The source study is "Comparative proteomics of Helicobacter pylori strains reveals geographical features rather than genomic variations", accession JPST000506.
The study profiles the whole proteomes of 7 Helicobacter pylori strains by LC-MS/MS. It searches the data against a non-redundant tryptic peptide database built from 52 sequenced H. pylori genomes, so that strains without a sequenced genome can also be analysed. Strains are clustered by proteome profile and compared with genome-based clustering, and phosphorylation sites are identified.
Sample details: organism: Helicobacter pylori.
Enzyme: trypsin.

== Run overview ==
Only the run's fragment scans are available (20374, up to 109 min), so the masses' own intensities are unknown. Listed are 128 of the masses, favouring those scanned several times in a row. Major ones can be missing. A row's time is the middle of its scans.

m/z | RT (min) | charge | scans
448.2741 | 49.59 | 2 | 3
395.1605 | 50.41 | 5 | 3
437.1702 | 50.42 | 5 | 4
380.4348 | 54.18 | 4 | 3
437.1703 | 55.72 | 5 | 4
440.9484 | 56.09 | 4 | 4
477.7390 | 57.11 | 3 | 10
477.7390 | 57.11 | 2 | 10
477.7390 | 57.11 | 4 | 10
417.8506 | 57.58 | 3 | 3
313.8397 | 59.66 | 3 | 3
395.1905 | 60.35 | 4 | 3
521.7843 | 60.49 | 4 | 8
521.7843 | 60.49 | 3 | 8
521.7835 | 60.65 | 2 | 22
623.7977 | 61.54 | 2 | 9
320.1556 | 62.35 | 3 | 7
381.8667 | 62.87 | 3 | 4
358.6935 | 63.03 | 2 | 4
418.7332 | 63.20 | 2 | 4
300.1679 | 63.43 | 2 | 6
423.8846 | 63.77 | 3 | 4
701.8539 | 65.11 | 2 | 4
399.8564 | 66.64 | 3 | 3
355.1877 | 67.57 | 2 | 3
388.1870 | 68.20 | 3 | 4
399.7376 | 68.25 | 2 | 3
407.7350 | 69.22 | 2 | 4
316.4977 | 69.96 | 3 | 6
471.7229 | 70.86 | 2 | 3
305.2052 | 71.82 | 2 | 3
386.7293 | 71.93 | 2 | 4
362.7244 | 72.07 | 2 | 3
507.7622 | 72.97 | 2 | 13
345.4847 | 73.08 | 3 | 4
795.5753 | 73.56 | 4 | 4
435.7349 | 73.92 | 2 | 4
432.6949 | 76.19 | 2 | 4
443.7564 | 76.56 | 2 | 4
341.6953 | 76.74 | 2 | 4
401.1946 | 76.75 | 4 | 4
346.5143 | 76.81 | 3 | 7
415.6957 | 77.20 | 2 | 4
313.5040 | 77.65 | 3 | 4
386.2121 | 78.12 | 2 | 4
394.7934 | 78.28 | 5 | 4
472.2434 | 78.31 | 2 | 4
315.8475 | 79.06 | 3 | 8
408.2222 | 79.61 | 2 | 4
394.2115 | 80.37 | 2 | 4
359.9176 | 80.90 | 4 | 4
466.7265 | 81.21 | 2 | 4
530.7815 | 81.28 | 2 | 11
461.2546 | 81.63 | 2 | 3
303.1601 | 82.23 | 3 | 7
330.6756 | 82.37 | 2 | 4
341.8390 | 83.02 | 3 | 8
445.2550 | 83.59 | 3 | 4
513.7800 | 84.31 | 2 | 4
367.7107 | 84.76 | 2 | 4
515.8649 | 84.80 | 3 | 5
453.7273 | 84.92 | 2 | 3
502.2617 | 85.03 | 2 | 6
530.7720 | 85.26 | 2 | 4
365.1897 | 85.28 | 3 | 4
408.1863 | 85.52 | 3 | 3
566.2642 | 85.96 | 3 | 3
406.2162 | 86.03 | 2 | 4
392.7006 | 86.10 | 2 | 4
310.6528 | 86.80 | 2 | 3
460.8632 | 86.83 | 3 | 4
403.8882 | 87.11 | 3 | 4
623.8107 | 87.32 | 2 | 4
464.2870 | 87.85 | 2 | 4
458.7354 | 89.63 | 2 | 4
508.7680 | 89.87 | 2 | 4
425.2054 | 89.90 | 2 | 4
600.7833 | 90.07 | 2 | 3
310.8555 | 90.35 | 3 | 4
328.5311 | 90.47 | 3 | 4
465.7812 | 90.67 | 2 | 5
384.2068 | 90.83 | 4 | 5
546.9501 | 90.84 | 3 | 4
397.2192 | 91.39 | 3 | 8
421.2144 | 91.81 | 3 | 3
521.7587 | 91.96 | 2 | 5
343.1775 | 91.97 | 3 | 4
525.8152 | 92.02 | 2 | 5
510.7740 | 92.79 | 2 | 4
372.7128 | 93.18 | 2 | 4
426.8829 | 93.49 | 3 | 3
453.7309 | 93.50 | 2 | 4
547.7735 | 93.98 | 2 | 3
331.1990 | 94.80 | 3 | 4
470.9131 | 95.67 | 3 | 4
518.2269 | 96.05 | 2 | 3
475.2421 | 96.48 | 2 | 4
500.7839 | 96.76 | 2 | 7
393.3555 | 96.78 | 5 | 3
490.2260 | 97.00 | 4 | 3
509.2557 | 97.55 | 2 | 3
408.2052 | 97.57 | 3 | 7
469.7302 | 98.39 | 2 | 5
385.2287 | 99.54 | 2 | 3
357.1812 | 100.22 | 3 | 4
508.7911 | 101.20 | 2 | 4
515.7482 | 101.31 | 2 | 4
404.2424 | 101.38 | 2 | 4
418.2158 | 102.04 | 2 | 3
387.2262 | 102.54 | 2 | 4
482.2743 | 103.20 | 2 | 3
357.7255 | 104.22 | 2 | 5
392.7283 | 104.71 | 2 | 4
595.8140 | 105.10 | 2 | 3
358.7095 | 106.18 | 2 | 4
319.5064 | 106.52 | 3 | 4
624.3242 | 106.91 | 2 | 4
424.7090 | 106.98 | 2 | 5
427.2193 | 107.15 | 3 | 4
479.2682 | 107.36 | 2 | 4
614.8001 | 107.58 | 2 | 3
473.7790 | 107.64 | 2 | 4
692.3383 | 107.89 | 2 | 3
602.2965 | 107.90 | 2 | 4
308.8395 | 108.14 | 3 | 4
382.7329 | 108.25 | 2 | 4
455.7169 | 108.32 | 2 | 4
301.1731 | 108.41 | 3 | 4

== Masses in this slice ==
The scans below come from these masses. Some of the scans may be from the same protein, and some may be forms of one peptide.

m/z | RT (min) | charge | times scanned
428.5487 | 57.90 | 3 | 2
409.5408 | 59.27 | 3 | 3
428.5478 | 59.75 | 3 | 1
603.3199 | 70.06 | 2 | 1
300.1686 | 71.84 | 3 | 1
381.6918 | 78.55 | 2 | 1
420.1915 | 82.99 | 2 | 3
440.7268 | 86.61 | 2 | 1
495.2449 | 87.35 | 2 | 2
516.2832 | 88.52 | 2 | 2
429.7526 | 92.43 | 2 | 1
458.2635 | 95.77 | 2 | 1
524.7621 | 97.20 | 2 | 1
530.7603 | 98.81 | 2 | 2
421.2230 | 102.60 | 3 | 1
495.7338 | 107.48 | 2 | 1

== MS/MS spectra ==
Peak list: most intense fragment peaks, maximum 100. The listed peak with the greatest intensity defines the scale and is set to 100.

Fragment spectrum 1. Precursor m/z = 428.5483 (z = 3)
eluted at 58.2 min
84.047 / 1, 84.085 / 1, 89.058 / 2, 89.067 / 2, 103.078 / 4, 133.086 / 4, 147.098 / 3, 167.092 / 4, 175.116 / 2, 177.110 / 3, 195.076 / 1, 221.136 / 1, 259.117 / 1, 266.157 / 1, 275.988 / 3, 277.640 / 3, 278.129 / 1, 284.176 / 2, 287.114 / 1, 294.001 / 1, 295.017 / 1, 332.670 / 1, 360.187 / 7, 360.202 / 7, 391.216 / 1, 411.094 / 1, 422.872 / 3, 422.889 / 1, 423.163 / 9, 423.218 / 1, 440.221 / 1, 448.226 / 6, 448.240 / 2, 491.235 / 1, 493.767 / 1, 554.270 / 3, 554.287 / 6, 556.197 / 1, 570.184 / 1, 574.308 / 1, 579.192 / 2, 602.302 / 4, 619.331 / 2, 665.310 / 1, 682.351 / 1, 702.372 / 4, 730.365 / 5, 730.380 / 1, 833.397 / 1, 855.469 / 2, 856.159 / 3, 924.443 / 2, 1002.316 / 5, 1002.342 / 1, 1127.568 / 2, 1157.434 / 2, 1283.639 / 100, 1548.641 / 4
First choice: RAYGPGQH(+57.02)GQR, probability 90%
From: Small ribosomal subunit protein uS4 (rpsD, Q9ZJT4)
Peak identities: 175.116 -> y1, 360.202 -> y3, 554.287 -> y4, 277.640 -> y4²⁺, 682.351 -> y5, 391.216 -> b3, 448.226 -> b4, 602.302 -> b6, 730.365 -> b7, 924.443 -> b8, 491.235 -> b9²⁺, 665.310 -> y5-NH3, 574.308 -> a6, 702.372 -> a7, 422.872 -> precursor-NH3³⁺, 1283.639 -> precursor

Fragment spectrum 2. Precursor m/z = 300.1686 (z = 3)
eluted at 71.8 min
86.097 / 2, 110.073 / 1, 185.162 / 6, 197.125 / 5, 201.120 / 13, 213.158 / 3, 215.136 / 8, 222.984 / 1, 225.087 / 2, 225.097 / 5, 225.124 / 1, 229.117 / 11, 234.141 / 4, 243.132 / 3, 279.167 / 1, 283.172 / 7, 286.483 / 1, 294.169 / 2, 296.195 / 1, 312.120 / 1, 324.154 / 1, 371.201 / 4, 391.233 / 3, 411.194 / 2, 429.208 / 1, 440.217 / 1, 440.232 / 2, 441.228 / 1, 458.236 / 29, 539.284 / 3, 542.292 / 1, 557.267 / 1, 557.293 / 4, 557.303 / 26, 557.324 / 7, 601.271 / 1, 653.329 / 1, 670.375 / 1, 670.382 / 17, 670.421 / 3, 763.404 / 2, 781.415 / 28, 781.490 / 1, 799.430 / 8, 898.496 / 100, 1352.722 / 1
First choice: VEIVSHSK, probability 99%
From: a variant or close relative of tRNA-2-methylthio-N(6)-dimethylallyladenosine synthase (miaB, P56131)
Peak identities: 234.141 -> y2, 371.201 -> y3, 458.236 -> y4, 557.303 -> y5, 670.382 -> y6, 799.430 -> y7, 229.117 -> b2, 440.232 -> y4-H2O, 539.284 -> y5-H2O, 781.415 -> y7-H2O, 201.120 -> a2, 294.169 -> precursor-H2O³⁺, 898.496 -> precursor, 185.162 -> int IV-CO, 213.158 -> int IV, 215.136 -> int EI-CO, 225.097 -> int SH, 243.132 -> int EI, 411.194 -> int VSHS, 86.097 -> L/I immonium, 110.073 -> H immonium

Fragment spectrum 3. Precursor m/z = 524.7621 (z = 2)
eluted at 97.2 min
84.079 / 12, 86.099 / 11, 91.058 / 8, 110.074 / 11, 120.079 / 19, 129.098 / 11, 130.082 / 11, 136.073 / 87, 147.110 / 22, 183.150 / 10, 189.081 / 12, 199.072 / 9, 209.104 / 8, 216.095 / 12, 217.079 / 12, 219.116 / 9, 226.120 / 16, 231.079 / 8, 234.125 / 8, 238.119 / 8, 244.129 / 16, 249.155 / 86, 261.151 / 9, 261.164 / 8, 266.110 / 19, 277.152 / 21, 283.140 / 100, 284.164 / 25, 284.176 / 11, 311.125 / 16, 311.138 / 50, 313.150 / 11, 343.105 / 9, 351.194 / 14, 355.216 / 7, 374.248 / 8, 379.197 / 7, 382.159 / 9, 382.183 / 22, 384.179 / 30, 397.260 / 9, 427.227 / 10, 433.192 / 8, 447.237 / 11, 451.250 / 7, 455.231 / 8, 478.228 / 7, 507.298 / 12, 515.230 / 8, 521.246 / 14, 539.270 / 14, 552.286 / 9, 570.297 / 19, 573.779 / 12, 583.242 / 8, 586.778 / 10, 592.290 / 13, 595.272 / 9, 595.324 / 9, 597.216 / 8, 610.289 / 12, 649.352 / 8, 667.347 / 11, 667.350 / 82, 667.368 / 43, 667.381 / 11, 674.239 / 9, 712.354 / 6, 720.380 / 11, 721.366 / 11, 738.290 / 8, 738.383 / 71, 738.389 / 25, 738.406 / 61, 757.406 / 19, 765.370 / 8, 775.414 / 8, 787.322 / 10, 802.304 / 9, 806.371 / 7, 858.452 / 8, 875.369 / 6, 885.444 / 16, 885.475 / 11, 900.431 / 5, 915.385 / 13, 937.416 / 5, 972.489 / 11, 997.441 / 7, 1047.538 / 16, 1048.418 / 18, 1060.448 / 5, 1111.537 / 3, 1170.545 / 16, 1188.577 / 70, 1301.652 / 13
First choice: YFAPTNAHK, probability 98%
From: HP0268 domain-containing protein (B0X56_02555, A0A024C420)
Peak identities: 284.176 -> y2, 570.297 -> y5, 667.350 -> y6, 738.389 -> y7, 885.444 -> y8, 311.138 -> b2, 382.183 -> b3, 765.370 -> b7, 552.286 -> y5-H2O, 649.352 -> y6-H2O, 720.380 -> y7-H2O, 721.366 -> y7-NH3, 283.140 -> a2, 313.150 -> int PTN, 521.246 -> int PTNAH, 84.079 -> K-NH3 immonium, 110.074 -> H immonium, 120.079 -> F immonium, 136.073 -> Y immonium

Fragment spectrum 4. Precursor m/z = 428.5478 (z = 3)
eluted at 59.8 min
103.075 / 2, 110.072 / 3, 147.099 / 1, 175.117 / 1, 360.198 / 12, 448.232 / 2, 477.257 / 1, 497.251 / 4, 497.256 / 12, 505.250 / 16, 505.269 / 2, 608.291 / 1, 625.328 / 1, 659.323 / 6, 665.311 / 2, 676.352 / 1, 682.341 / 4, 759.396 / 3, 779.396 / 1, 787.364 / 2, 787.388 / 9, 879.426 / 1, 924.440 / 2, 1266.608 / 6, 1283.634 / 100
Same precursor as scan 1, but 2 min later. A modification may sit on another residue here, which would move the fragments between the two sites. Recurring here: that scan's b8, y1 and y3.
First choice: (+57.02)-RAYGPGQHGQR, probability 70%
From: Small ribosomal subunit protein uS4 (rpsD, Q9ZJT4), if the peptide is right
Peak identities: 175.117 -> y1, 360.198 -> y3, 497.256 -> y4, 625.328 -> y5, 682.341 -> y6, 779.396 -> y7, 448.232 -> b3, 505.250 -> b4, 659.323 -> b6, 787.388 -> b7, 924.440 -> b8, 608.291 -> y5-NH3, 665.311 -> y6-NH3, 477.257 -> a4, 1283.634 -> precursor, 110.072 -> H immonium

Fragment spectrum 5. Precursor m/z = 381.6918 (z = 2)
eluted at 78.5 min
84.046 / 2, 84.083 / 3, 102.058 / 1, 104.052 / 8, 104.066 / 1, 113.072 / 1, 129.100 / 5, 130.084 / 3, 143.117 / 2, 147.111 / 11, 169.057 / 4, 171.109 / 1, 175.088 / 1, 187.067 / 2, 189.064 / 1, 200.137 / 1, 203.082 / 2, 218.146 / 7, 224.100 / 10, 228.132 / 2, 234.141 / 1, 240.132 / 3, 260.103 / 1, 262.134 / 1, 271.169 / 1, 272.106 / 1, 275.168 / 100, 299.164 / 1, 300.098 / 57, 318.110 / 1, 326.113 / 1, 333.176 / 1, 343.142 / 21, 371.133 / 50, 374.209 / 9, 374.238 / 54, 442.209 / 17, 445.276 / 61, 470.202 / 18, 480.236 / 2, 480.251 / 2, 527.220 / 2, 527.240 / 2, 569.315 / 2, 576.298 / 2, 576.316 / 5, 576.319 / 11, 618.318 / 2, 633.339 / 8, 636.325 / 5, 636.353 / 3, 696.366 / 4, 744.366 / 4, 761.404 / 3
First choice: EGMAVGAK, probability 99%
From: Large ribosomal subunit protein uL5 (rplE, Q9ZJS4)
Peak identities: 147.111 -> y1, 218.146 -> y2, 275.168 -> y3, 374.238 -> y4, 445.276 -> y5, 576.316 -> y6, 633.339 -> y7, 187.067 -> b2, 318.110 -> b3, 130.084 -> y1-NH3, 200.137 -> y2-H2O, 169.057 -> b2-H2O, 300.098 -> b3-H2O, 371.133 -> b4-H2O, 470.202 -> b5-H2O, 527.220 -> b6-H2O, 175.088 -> int MA-CO, 203.082 -> int MA, 228.132 -> int AVG, 260.103 -> int GMA, 104.052 -> M immonium

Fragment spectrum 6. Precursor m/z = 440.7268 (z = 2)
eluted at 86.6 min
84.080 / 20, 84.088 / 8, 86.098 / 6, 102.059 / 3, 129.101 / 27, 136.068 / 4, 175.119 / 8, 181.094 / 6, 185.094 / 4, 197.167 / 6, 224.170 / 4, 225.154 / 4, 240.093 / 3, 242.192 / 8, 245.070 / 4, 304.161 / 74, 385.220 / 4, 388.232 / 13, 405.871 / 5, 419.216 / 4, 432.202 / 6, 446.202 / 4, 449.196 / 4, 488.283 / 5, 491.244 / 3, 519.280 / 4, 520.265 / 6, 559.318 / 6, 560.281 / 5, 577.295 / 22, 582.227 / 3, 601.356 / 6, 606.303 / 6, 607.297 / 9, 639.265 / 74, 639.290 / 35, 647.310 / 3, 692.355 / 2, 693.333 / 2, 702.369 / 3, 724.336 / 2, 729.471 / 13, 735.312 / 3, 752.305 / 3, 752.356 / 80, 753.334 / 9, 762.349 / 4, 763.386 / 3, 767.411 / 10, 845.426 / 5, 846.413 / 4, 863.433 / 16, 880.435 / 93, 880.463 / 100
First choice: KLGYDER, probability 90%
From: a variant or close relative of Cyclopropane fatty acid synthase (cfaS, A0AAW8XGQ5)
Peak identities: 175.119 -> y1, 304.161 -> y2, 752.356 -> y6, 577.295 -> b5, 84.080 -> K-NH3 immonium, 86.098 -> L/I immonium

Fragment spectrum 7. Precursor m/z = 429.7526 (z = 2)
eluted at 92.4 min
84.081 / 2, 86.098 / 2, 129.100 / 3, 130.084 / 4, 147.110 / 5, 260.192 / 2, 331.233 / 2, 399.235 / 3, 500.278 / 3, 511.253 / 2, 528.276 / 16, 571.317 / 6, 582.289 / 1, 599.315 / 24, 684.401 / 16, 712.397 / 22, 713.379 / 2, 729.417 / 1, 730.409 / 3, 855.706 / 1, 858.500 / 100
First choice: RLEEALK, probability 95%
From: Fumarate reductase flavoprotein subunit (frdA, O06913)
Peak identities: 331.233 -> y3, 399.235 -> b3, 528.276 -> b4, 599.315 -> b5, 712.397 -> b6, 130.084 -> y1-NH3, 511.253 -> b4-NH3, 582.289 -> b5-NH3, 500.278 -> a4, 571.317 -> a5, 684.401 -> a6, 858.500 -> precursor, 84.081 -> K-NH3 immonium, 86.098 -> L/I immonium

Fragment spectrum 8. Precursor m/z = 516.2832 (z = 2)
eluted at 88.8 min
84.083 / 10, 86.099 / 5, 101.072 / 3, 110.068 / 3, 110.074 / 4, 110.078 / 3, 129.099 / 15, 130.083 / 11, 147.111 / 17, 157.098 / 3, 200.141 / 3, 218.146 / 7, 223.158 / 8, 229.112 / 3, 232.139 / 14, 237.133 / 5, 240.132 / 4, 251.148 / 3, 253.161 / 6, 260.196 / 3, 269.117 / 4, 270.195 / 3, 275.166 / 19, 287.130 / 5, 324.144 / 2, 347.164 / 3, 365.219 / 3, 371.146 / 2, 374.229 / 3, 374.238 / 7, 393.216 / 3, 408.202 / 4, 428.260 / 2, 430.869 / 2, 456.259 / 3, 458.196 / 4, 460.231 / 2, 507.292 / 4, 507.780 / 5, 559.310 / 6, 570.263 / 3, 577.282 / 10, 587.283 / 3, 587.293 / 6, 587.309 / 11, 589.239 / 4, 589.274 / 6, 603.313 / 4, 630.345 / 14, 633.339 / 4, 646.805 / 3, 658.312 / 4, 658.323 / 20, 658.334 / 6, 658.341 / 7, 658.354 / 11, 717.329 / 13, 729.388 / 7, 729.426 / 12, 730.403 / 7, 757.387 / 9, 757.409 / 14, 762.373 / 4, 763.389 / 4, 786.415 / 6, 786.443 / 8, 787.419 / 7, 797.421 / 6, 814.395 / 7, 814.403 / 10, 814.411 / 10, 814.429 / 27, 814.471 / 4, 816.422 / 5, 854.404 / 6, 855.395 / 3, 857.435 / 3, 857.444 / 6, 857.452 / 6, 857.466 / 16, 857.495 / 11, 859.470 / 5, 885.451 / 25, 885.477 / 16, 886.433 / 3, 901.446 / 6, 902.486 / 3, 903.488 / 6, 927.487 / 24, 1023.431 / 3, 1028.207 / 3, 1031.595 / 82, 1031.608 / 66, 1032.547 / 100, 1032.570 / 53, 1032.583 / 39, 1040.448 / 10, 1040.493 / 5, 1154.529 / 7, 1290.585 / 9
Relative to scan 5, this peptide measures about 269.18 Da heavier. Recurring here: that scan's y1, y2, y3, y4 and y7. Moved by the same mass: scan 5's b2 to 456.259 (b4 here), b3 to 587.293 (b5 here).
First choice: IREGMAVGAK, probability 99%
From: Large ribosomal subunit protein uL5 (rplE, Q9ZJS4)
Peak identities: 147.111 -> y1, 218.146 -> y2, 275.166 -> y3, 374.238 -> y4, 633.339 -> y7, 762.373 -> y8, 270.195 -> b2, 456.259 -> b4, 587.293 -> b5, 658.334 -> b6, 757.409 -> b7, 814.429 -> b8, 885.451 -> b9, 130.083 -> y1-NH3, 901.446 -> y9-NH3, 253.161 -> b2-NH3, 570.263 -> b5-NH3, 428.260 -> a4, 857.466 -> a9, 507.780 -> precursor-NH3²⁺, 86.099 -> L/I immonium

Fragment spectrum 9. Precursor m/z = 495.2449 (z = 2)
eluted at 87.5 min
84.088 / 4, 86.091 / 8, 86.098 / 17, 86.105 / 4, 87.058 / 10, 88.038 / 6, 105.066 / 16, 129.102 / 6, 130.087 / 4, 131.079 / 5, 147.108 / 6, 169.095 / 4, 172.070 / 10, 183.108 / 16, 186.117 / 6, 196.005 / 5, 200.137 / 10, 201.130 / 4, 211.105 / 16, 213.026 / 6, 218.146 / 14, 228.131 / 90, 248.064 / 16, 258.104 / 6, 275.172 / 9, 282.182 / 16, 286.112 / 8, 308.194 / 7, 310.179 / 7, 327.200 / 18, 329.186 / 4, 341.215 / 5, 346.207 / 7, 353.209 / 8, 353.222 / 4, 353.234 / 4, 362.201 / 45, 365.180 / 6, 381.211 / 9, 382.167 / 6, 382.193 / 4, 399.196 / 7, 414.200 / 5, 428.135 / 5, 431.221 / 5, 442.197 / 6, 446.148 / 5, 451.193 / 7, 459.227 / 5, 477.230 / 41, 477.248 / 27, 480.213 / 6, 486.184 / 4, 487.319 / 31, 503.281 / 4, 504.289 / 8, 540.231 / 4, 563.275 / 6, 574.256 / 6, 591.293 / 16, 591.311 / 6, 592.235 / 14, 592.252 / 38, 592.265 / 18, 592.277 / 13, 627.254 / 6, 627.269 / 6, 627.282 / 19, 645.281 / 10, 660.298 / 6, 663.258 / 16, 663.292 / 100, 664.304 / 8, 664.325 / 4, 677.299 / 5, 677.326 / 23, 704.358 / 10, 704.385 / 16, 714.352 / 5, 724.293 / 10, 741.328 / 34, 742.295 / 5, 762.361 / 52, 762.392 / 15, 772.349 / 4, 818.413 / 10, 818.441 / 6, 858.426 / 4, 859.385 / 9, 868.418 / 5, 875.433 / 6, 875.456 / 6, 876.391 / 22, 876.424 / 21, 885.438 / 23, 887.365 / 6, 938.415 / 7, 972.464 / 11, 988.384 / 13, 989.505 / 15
First choice: NGNLNMQAK, probability 90%
From: CAG pathogenicity island protein 12 (cagT, Q9ZLU5)
Peak identities: 218.146 -> y2, 346.207 -> y3, 477.248 -> y4, 591.293 -> y5, 704.385 -> y6, 818.413 -> y7, 875.433 -> y8, 172.070 -> b2, 286.112 -> b3, 399.196 -> b4, 772.349 -> b7, 129.102 -> y1-H2O, 130.087 -> y1-NH3, 200.137 -> y2-H2O, 329.186 -> y3-NH3, 574.256 -> y5-NH3, 858.426 -> y8-NH3, 382.167 -> b4-NH3, 627.254 -> b6-NH3, 86.098 -> L/I immonium

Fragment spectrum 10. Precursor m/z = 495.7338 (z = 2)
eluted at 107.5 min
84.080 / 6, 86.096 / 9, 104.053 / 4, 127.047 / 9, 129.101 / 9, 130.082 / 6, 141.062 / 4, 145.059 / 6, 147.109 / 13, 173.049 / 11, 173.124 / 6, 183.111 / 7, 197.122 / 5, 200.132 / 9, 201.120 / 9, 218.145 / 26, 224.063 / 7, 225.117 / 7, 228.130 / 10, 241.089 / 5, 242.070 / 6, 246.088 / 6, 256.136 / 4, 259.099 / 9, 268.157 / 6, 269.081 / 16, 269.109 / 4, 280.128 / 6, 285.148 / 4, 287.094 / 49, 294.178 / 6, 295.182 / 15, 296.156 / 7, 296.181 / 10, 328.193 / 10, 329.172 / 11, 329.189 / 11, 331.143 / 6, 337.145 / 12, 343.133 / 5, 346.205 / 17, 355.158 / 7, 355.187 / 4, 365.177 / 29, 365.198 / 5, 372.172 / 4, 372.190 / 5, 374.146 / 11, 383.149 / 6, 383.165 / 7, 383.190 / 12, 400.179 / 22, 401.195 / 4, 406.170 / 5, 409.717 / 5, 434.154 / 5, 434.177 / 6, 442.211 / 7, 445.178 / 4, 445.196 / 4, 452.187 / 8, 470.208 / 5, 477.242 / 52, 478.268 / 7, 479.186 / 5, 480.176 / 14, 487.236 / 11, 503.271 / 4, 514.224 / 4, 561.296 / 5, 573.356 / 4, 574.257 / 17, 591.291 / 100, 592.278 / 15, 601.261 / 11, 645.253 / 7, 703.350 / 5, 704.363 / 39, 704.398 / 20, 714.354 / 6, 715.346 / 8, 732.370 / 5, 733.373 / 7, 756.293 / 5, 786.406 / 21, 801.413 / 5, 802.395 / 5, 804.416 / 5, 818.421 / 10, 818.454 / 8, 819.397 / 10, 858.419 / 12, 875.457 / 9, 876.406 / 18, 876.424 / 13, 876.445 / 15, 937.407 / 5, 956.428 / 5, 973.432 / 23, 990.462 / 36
First choice: NGN(+0.98)LNMQAK, probability 50%; else N(+0.98)GNLNMQAK, probability 50%
From: CAG pathogenicity island protein 12 (cagT, Q9ZLU5)
Peak identities (first sequence): 147.109 -> y1, 218.145 -> y2, 346.205 -> y3, 477.242 -> y4, 591.291 -> y5, 704.363 -> y6, 819.397 -> y7, 876.424 -> y8, 287.094 -> b3, 400.179 -> b4, 514.224 -> b5, 645.253 -> b6, 129.101 -> y1-H2O, 201.120 -> y2-NH3, 328.193 -> y3-H2O, 574.257 -> y5-NH3, 269.081 -> b3-H2O, 383.149 -> b4-NH3, 756.293 -> b7-NH3, 259.099 -> a3, 990.462 -> precursor, 331.143 -> int MQA, 374.146 -> int NMQ, 84.080 -> K-NH3 immonium, 86.096 -> L/I immonium, 104.053 -> M immonium

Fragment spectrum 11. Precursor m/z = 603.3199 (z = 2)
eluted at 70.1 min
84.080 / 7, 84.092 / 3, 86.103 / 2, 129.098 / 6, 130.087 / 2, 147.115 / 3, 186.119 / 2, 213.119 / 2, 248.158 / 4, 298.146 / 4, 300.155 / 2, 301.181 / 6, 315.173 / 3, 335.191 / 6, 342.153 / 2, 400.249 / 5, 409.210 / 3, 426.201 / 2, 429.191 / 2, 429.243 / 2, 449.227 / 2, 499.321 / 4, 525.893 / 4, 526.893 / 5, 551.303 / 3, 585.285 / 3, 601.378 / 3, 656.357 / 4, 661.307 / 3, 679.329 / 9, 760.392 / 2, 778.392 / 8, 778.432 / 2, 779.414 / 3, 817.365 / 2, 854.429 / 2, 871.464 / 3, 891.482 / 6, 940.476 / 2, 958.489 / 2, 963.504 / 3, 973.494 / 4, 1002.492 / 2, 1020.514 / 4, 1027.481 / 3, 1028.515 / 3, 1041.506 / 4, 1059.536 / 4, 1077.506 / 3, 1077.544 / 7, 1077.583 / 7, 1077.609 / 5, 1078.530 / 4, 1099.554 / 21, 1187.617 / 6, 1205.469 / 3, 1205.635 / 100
First choice: KGEIVETNSTK, probability 99%
From: ABC transporter ATP-binding protein (HK440_02120, A0AAE7ANM6)
Peak identities: 147.115 -> y1, 248.158 -> y2, 335.191 -> y3, 449.227 -> y4, 679.329 -> y6, 778.392 -> y7, 891.482 -> y8, 1020.514 -> y9, 1077.544 -> y10, 656.357 -> b6, 871.464 -> b8, 958.489 -> b9, 1059.536 -> b10, 130.087 -> y1-NH3, 661.307 -> y6-H2O, 760.392 -> y7-H2O, 1002.492 -> y9-H2O, 298.146 -> b3-NH3, 854.429 -> b8-NH3, 940.476 -> b9-H2O, 1041.506 -> b10-H2O, 1205.635 -> precursor, 300.155 -> int GEI, 84.080 -> K-NH3 immonium

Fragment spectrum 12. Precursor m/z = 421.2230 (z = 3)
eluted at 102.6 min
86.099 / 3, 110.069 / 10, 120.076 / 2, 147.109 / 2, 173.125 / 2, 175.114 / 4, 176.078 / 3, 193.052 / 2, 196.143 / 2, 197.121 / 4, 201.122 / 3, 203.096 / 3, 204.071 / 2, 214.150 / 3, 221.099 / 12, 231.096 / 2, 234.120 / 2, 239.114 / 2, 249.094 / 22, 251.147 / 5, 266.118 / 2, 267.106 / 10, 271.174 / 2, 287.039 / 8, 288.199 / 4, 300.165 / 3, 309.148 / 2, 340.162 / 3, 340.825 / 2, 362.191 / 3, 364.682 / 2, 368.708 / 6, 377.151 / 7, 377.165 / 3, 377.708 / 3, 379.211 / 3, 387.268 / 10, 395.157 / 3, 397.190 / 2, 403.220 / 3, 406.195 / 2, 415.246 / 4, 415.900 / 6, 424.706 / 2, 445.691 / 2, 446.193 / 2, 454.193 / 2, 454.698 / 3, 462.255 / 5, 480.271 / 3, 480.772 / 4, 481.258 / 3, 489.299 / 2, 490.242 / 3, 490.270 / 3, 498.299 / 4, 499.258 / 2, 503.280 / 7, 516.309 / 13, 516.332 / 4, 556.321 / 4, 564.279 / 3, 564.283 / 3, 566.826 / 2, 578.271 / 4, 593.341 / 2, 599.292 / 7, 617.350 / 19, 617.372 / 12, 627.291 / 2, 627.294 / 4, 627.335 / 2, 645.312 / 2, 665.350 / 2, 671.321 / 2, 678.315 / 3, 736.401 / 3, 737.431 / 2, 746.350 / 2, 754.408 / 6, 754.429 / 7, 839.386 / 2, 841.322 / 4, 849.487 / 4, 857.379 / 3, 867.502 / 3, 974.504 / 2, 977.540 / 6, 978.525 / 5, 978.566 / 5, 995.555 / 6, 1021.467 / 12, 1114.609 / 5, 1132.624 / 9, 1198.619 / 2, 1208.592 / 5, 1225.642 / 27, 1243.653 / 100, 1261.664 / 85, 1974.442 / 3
First choice: EHQIHTEVLR, probability 99%
From: S-adenosylmethionine:tRNA ribosyltransferase-isomerase (queA, A0ABD4B3N5)
Peak identities: 288.199 -> y2, 387.268 -> y3, 516.309 -> y4, 617.372 -> y5, 754.429 -> y6, 377.708 -> y6²⁺, 867.502 -> y7, 995.555 -> y8, 1132.624 -> y9, 267.106 -> b2, 395.157 -> b3, 645.312 -> b5, 746.350 -> b6, 271.174 -> y2-NH3, 498.299 -> y4-H2O, 736.401 -> y6-H2O, 368.708 -> y6-H2O²⁺, 849.487 -> y7-H2O, 977.540 -> y8-H2O, 978.525 -> y8-NH3, 1114.609 -> y9-H2O, 249.094 -> b2-H2O, 377.151 -> b3-H2O, 490.242 -> b4-H2O, 627.294 -> b5-H2O, 364.682 -> b6-H2O²⁺, 857.379 -> b7-H2O, 239.114 -> a2, 86.099 -> L/I immonium, 110.069 -> H immonium

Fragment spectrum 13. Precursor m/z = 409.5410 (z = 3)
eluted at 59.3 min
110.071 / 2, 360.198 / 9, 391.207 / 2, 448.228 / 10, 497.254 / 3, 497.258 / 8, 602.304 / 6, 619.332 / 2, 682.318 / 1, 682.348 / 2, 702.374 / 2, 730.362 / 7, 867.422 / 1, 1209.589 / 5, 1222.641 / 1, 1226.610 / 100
Relative to scan 1, the neutral mass is about 57.02 Da lighter. The peaks in common include that scan's b3, b4, b6, b7 and y3. Moved by the same mass: that scan's b8 to 867.422, y4 to 497.258.
First choice: RAYGPGQHGQR, probability 99%
From: Small ribosomal subunit protein uS4 (rpsD, Q9ZJT4)
Peak identities: 360.198 -> y3, 497.258 -> y4, 391.207 -> b3, 448.228 -> b4, 602.304 -> b6, 730.362 -> b7, 867.422 -> b8, 1226.610 -> precursor, 110.071 -> H immonium

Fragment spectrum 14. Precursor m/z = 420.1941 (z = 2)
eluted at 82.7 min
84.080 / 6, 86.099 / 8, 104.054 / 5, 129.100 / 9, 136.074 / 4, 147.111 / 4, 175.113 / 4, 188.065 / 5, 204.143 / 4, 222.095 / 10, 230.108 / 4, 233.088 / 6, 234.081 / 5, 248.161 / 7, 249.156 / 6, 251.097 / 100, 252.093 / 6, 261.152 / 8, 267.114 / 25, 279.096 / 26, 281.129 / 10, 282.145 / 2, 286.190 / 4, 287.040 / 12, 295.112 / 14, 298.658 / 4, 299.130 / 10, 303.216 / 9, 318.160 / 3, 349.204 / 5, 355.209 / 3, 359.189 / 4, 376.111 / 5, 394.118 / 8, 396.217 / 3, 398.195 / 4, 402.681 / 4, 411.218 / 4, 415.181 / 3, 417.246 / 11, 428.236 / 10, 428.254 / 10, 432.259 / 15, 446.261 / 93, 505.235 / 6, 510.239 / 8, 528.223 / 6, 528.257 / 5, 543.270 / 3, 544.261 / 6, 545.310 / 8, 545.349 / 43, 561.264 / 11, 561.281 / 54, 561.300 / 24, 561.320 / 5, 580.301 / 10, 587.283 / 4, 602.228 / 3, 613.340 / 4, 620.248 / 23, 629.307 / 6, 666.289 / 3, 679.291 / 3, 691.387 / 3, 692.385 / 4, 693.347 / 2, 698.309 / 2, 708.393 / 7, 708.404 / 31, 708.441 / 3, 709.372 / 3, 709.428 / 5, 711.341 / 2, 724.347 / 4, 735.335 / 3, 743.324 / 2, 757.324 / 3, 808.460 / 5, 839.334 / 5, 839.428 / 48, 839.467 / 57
First choice: DYDPTTK, probability 90%
From: Endolytic peptidoglycan transglycosylase RlpA (rlpA, O26091)
Peak identities: 147.111 -> y1, 248.161 -> y2, 349.204 -> y3, 446.261 -> y4, 561.281 -> y5, 724.347 -> y6, 279.096 -> b2, 394.118 -> b3, 129.100 -> y1-H2O, 428.254 -> y4-H2O, 543.270 -> y5-H2O, 544.261 -> y5-NH3, 376.111 -> b3-H2O, 251.097 -> a2, 415.181 -> int DPTT, 84.080 -> K-NH3 immonium, 136.074 -> Y immonium

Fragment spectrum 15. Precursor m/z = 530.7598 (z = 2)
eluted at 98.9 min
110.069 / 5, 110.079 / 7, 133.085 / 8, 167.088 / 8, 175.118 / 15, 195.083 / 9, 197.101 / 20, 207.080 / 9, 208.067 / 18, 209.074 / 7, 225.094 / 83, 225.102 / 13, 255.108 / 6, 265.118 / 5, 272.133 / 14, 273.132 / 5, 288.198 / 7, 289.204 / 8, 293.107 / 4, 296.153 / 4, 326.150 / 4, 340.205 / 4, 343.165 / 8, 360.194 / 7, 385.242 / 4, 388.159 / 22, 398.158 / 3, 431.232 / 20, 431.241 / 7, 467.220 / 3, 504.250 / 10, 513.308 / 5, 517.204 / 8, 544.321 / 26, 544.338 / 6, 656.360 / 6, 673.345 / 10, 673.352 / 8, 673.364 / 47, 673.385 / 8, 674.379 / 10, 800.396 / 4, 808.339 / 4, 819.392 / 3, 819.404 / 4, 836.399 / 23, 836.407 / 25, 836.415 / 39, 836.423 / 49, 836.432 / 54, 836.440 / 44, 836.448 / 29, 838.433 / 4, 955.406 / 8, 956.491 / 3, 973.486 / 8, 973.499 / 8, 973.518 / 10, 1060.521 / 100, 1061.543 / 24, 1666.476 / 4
First choice: SHYELAANR, probability 99%
From: Motility protein B (motB, P56427)
Peak identities: 175.118 -> y1, 360.194 -> y3, 431.241 -> y4, 544.321 -> y5, 673.364 -> y6, 836.423 -> y7, 973.486 -> y8, 225.102 -> b2, 388.159 -> b3, 517.204 -> b4, 272.133 -> y2-NH3, 819.404 -> y7-NH3, 197.101 -> a2, 1060.521 -> precursor, 110.069 -> H immonium

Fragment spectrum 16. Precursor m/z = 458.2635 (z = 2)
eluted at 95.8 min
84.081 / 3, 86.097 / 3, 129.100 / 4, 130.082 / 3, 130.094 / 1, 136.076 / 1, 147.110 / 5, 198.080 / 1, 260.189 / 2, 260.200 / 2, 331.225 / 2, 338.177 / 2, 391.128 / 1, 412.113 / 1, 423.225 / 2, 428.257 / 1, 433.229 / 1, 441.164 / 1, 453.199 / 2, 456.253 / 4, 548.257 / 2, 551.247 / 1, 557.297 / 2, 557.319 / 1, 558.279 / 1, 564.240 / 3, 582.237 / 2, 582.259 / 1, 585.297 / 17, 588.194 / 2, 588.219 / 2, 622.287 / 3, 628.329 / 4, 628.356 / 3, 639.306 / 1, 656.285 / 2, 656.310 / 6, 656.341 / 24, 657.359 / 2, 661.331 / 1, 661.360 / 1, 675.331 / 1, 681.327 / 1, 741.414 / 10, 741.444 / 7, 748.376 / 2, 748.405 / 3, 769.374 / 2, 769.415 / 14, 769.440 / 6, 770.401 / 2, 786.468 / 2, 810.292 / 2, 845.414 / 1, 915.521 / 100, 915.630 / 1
First choice: no reliable match

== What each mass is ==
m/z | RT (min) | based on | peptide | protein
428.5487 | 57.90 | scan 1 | RAYGPGQH(+57.02)GQR | rpsD
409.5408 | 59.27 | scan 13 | RAYGPGQHGQR | rpsD
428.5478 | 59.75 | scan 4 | (+57.02)-RAYGPGQHGQR (uncertain) | rpsD, if the peptide is right
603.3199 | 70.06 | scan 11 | KGEIVETNSTK | ABC transporter ATP-binding protein (A0AAE7ANM6)
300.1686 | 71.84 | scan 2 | VEIVSHSK | a variant or close relative of miaB
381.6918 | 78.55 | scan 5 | EGMAVGAK | rplE
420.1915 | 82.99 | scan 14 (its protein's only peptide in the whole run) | DYDPTTK | rlpA (rests on one peptide)
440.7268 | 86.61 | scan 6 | KLGYDER | a variant or close relative of cfaS
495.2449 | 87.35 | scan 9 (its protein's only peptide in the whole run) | NGNLNMQAK | cagT (rests on one peptide)
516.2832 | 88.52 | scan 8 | IREGMAVGAK | rplE
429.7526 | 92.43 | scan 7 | RLEEALK | frdA
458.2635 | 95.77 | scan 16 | not assigned | -
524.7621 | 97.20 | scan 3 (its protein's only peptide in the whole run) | YFAPTNAHK | HP0268 domain-containing protein (A0A024C420) (rests on one peptide)
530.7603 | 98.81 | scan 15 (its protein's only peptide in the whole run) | SHYELAANR | motB (rests on one peptide)
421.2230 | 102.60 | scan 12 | EHQIHTEVLR | queA
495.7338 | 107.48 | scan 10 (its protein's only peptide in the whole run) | NGN(+0.98)LNMQAK (site uncertain) | cagT (rests on one peptide)

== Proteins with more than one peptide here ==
- Scans 5 and 8: 2 peptides of Large ribosomal subunit protein uL5 (rplE, Q9ZJS4). These scans cover residues 79-88 of its 181 residues.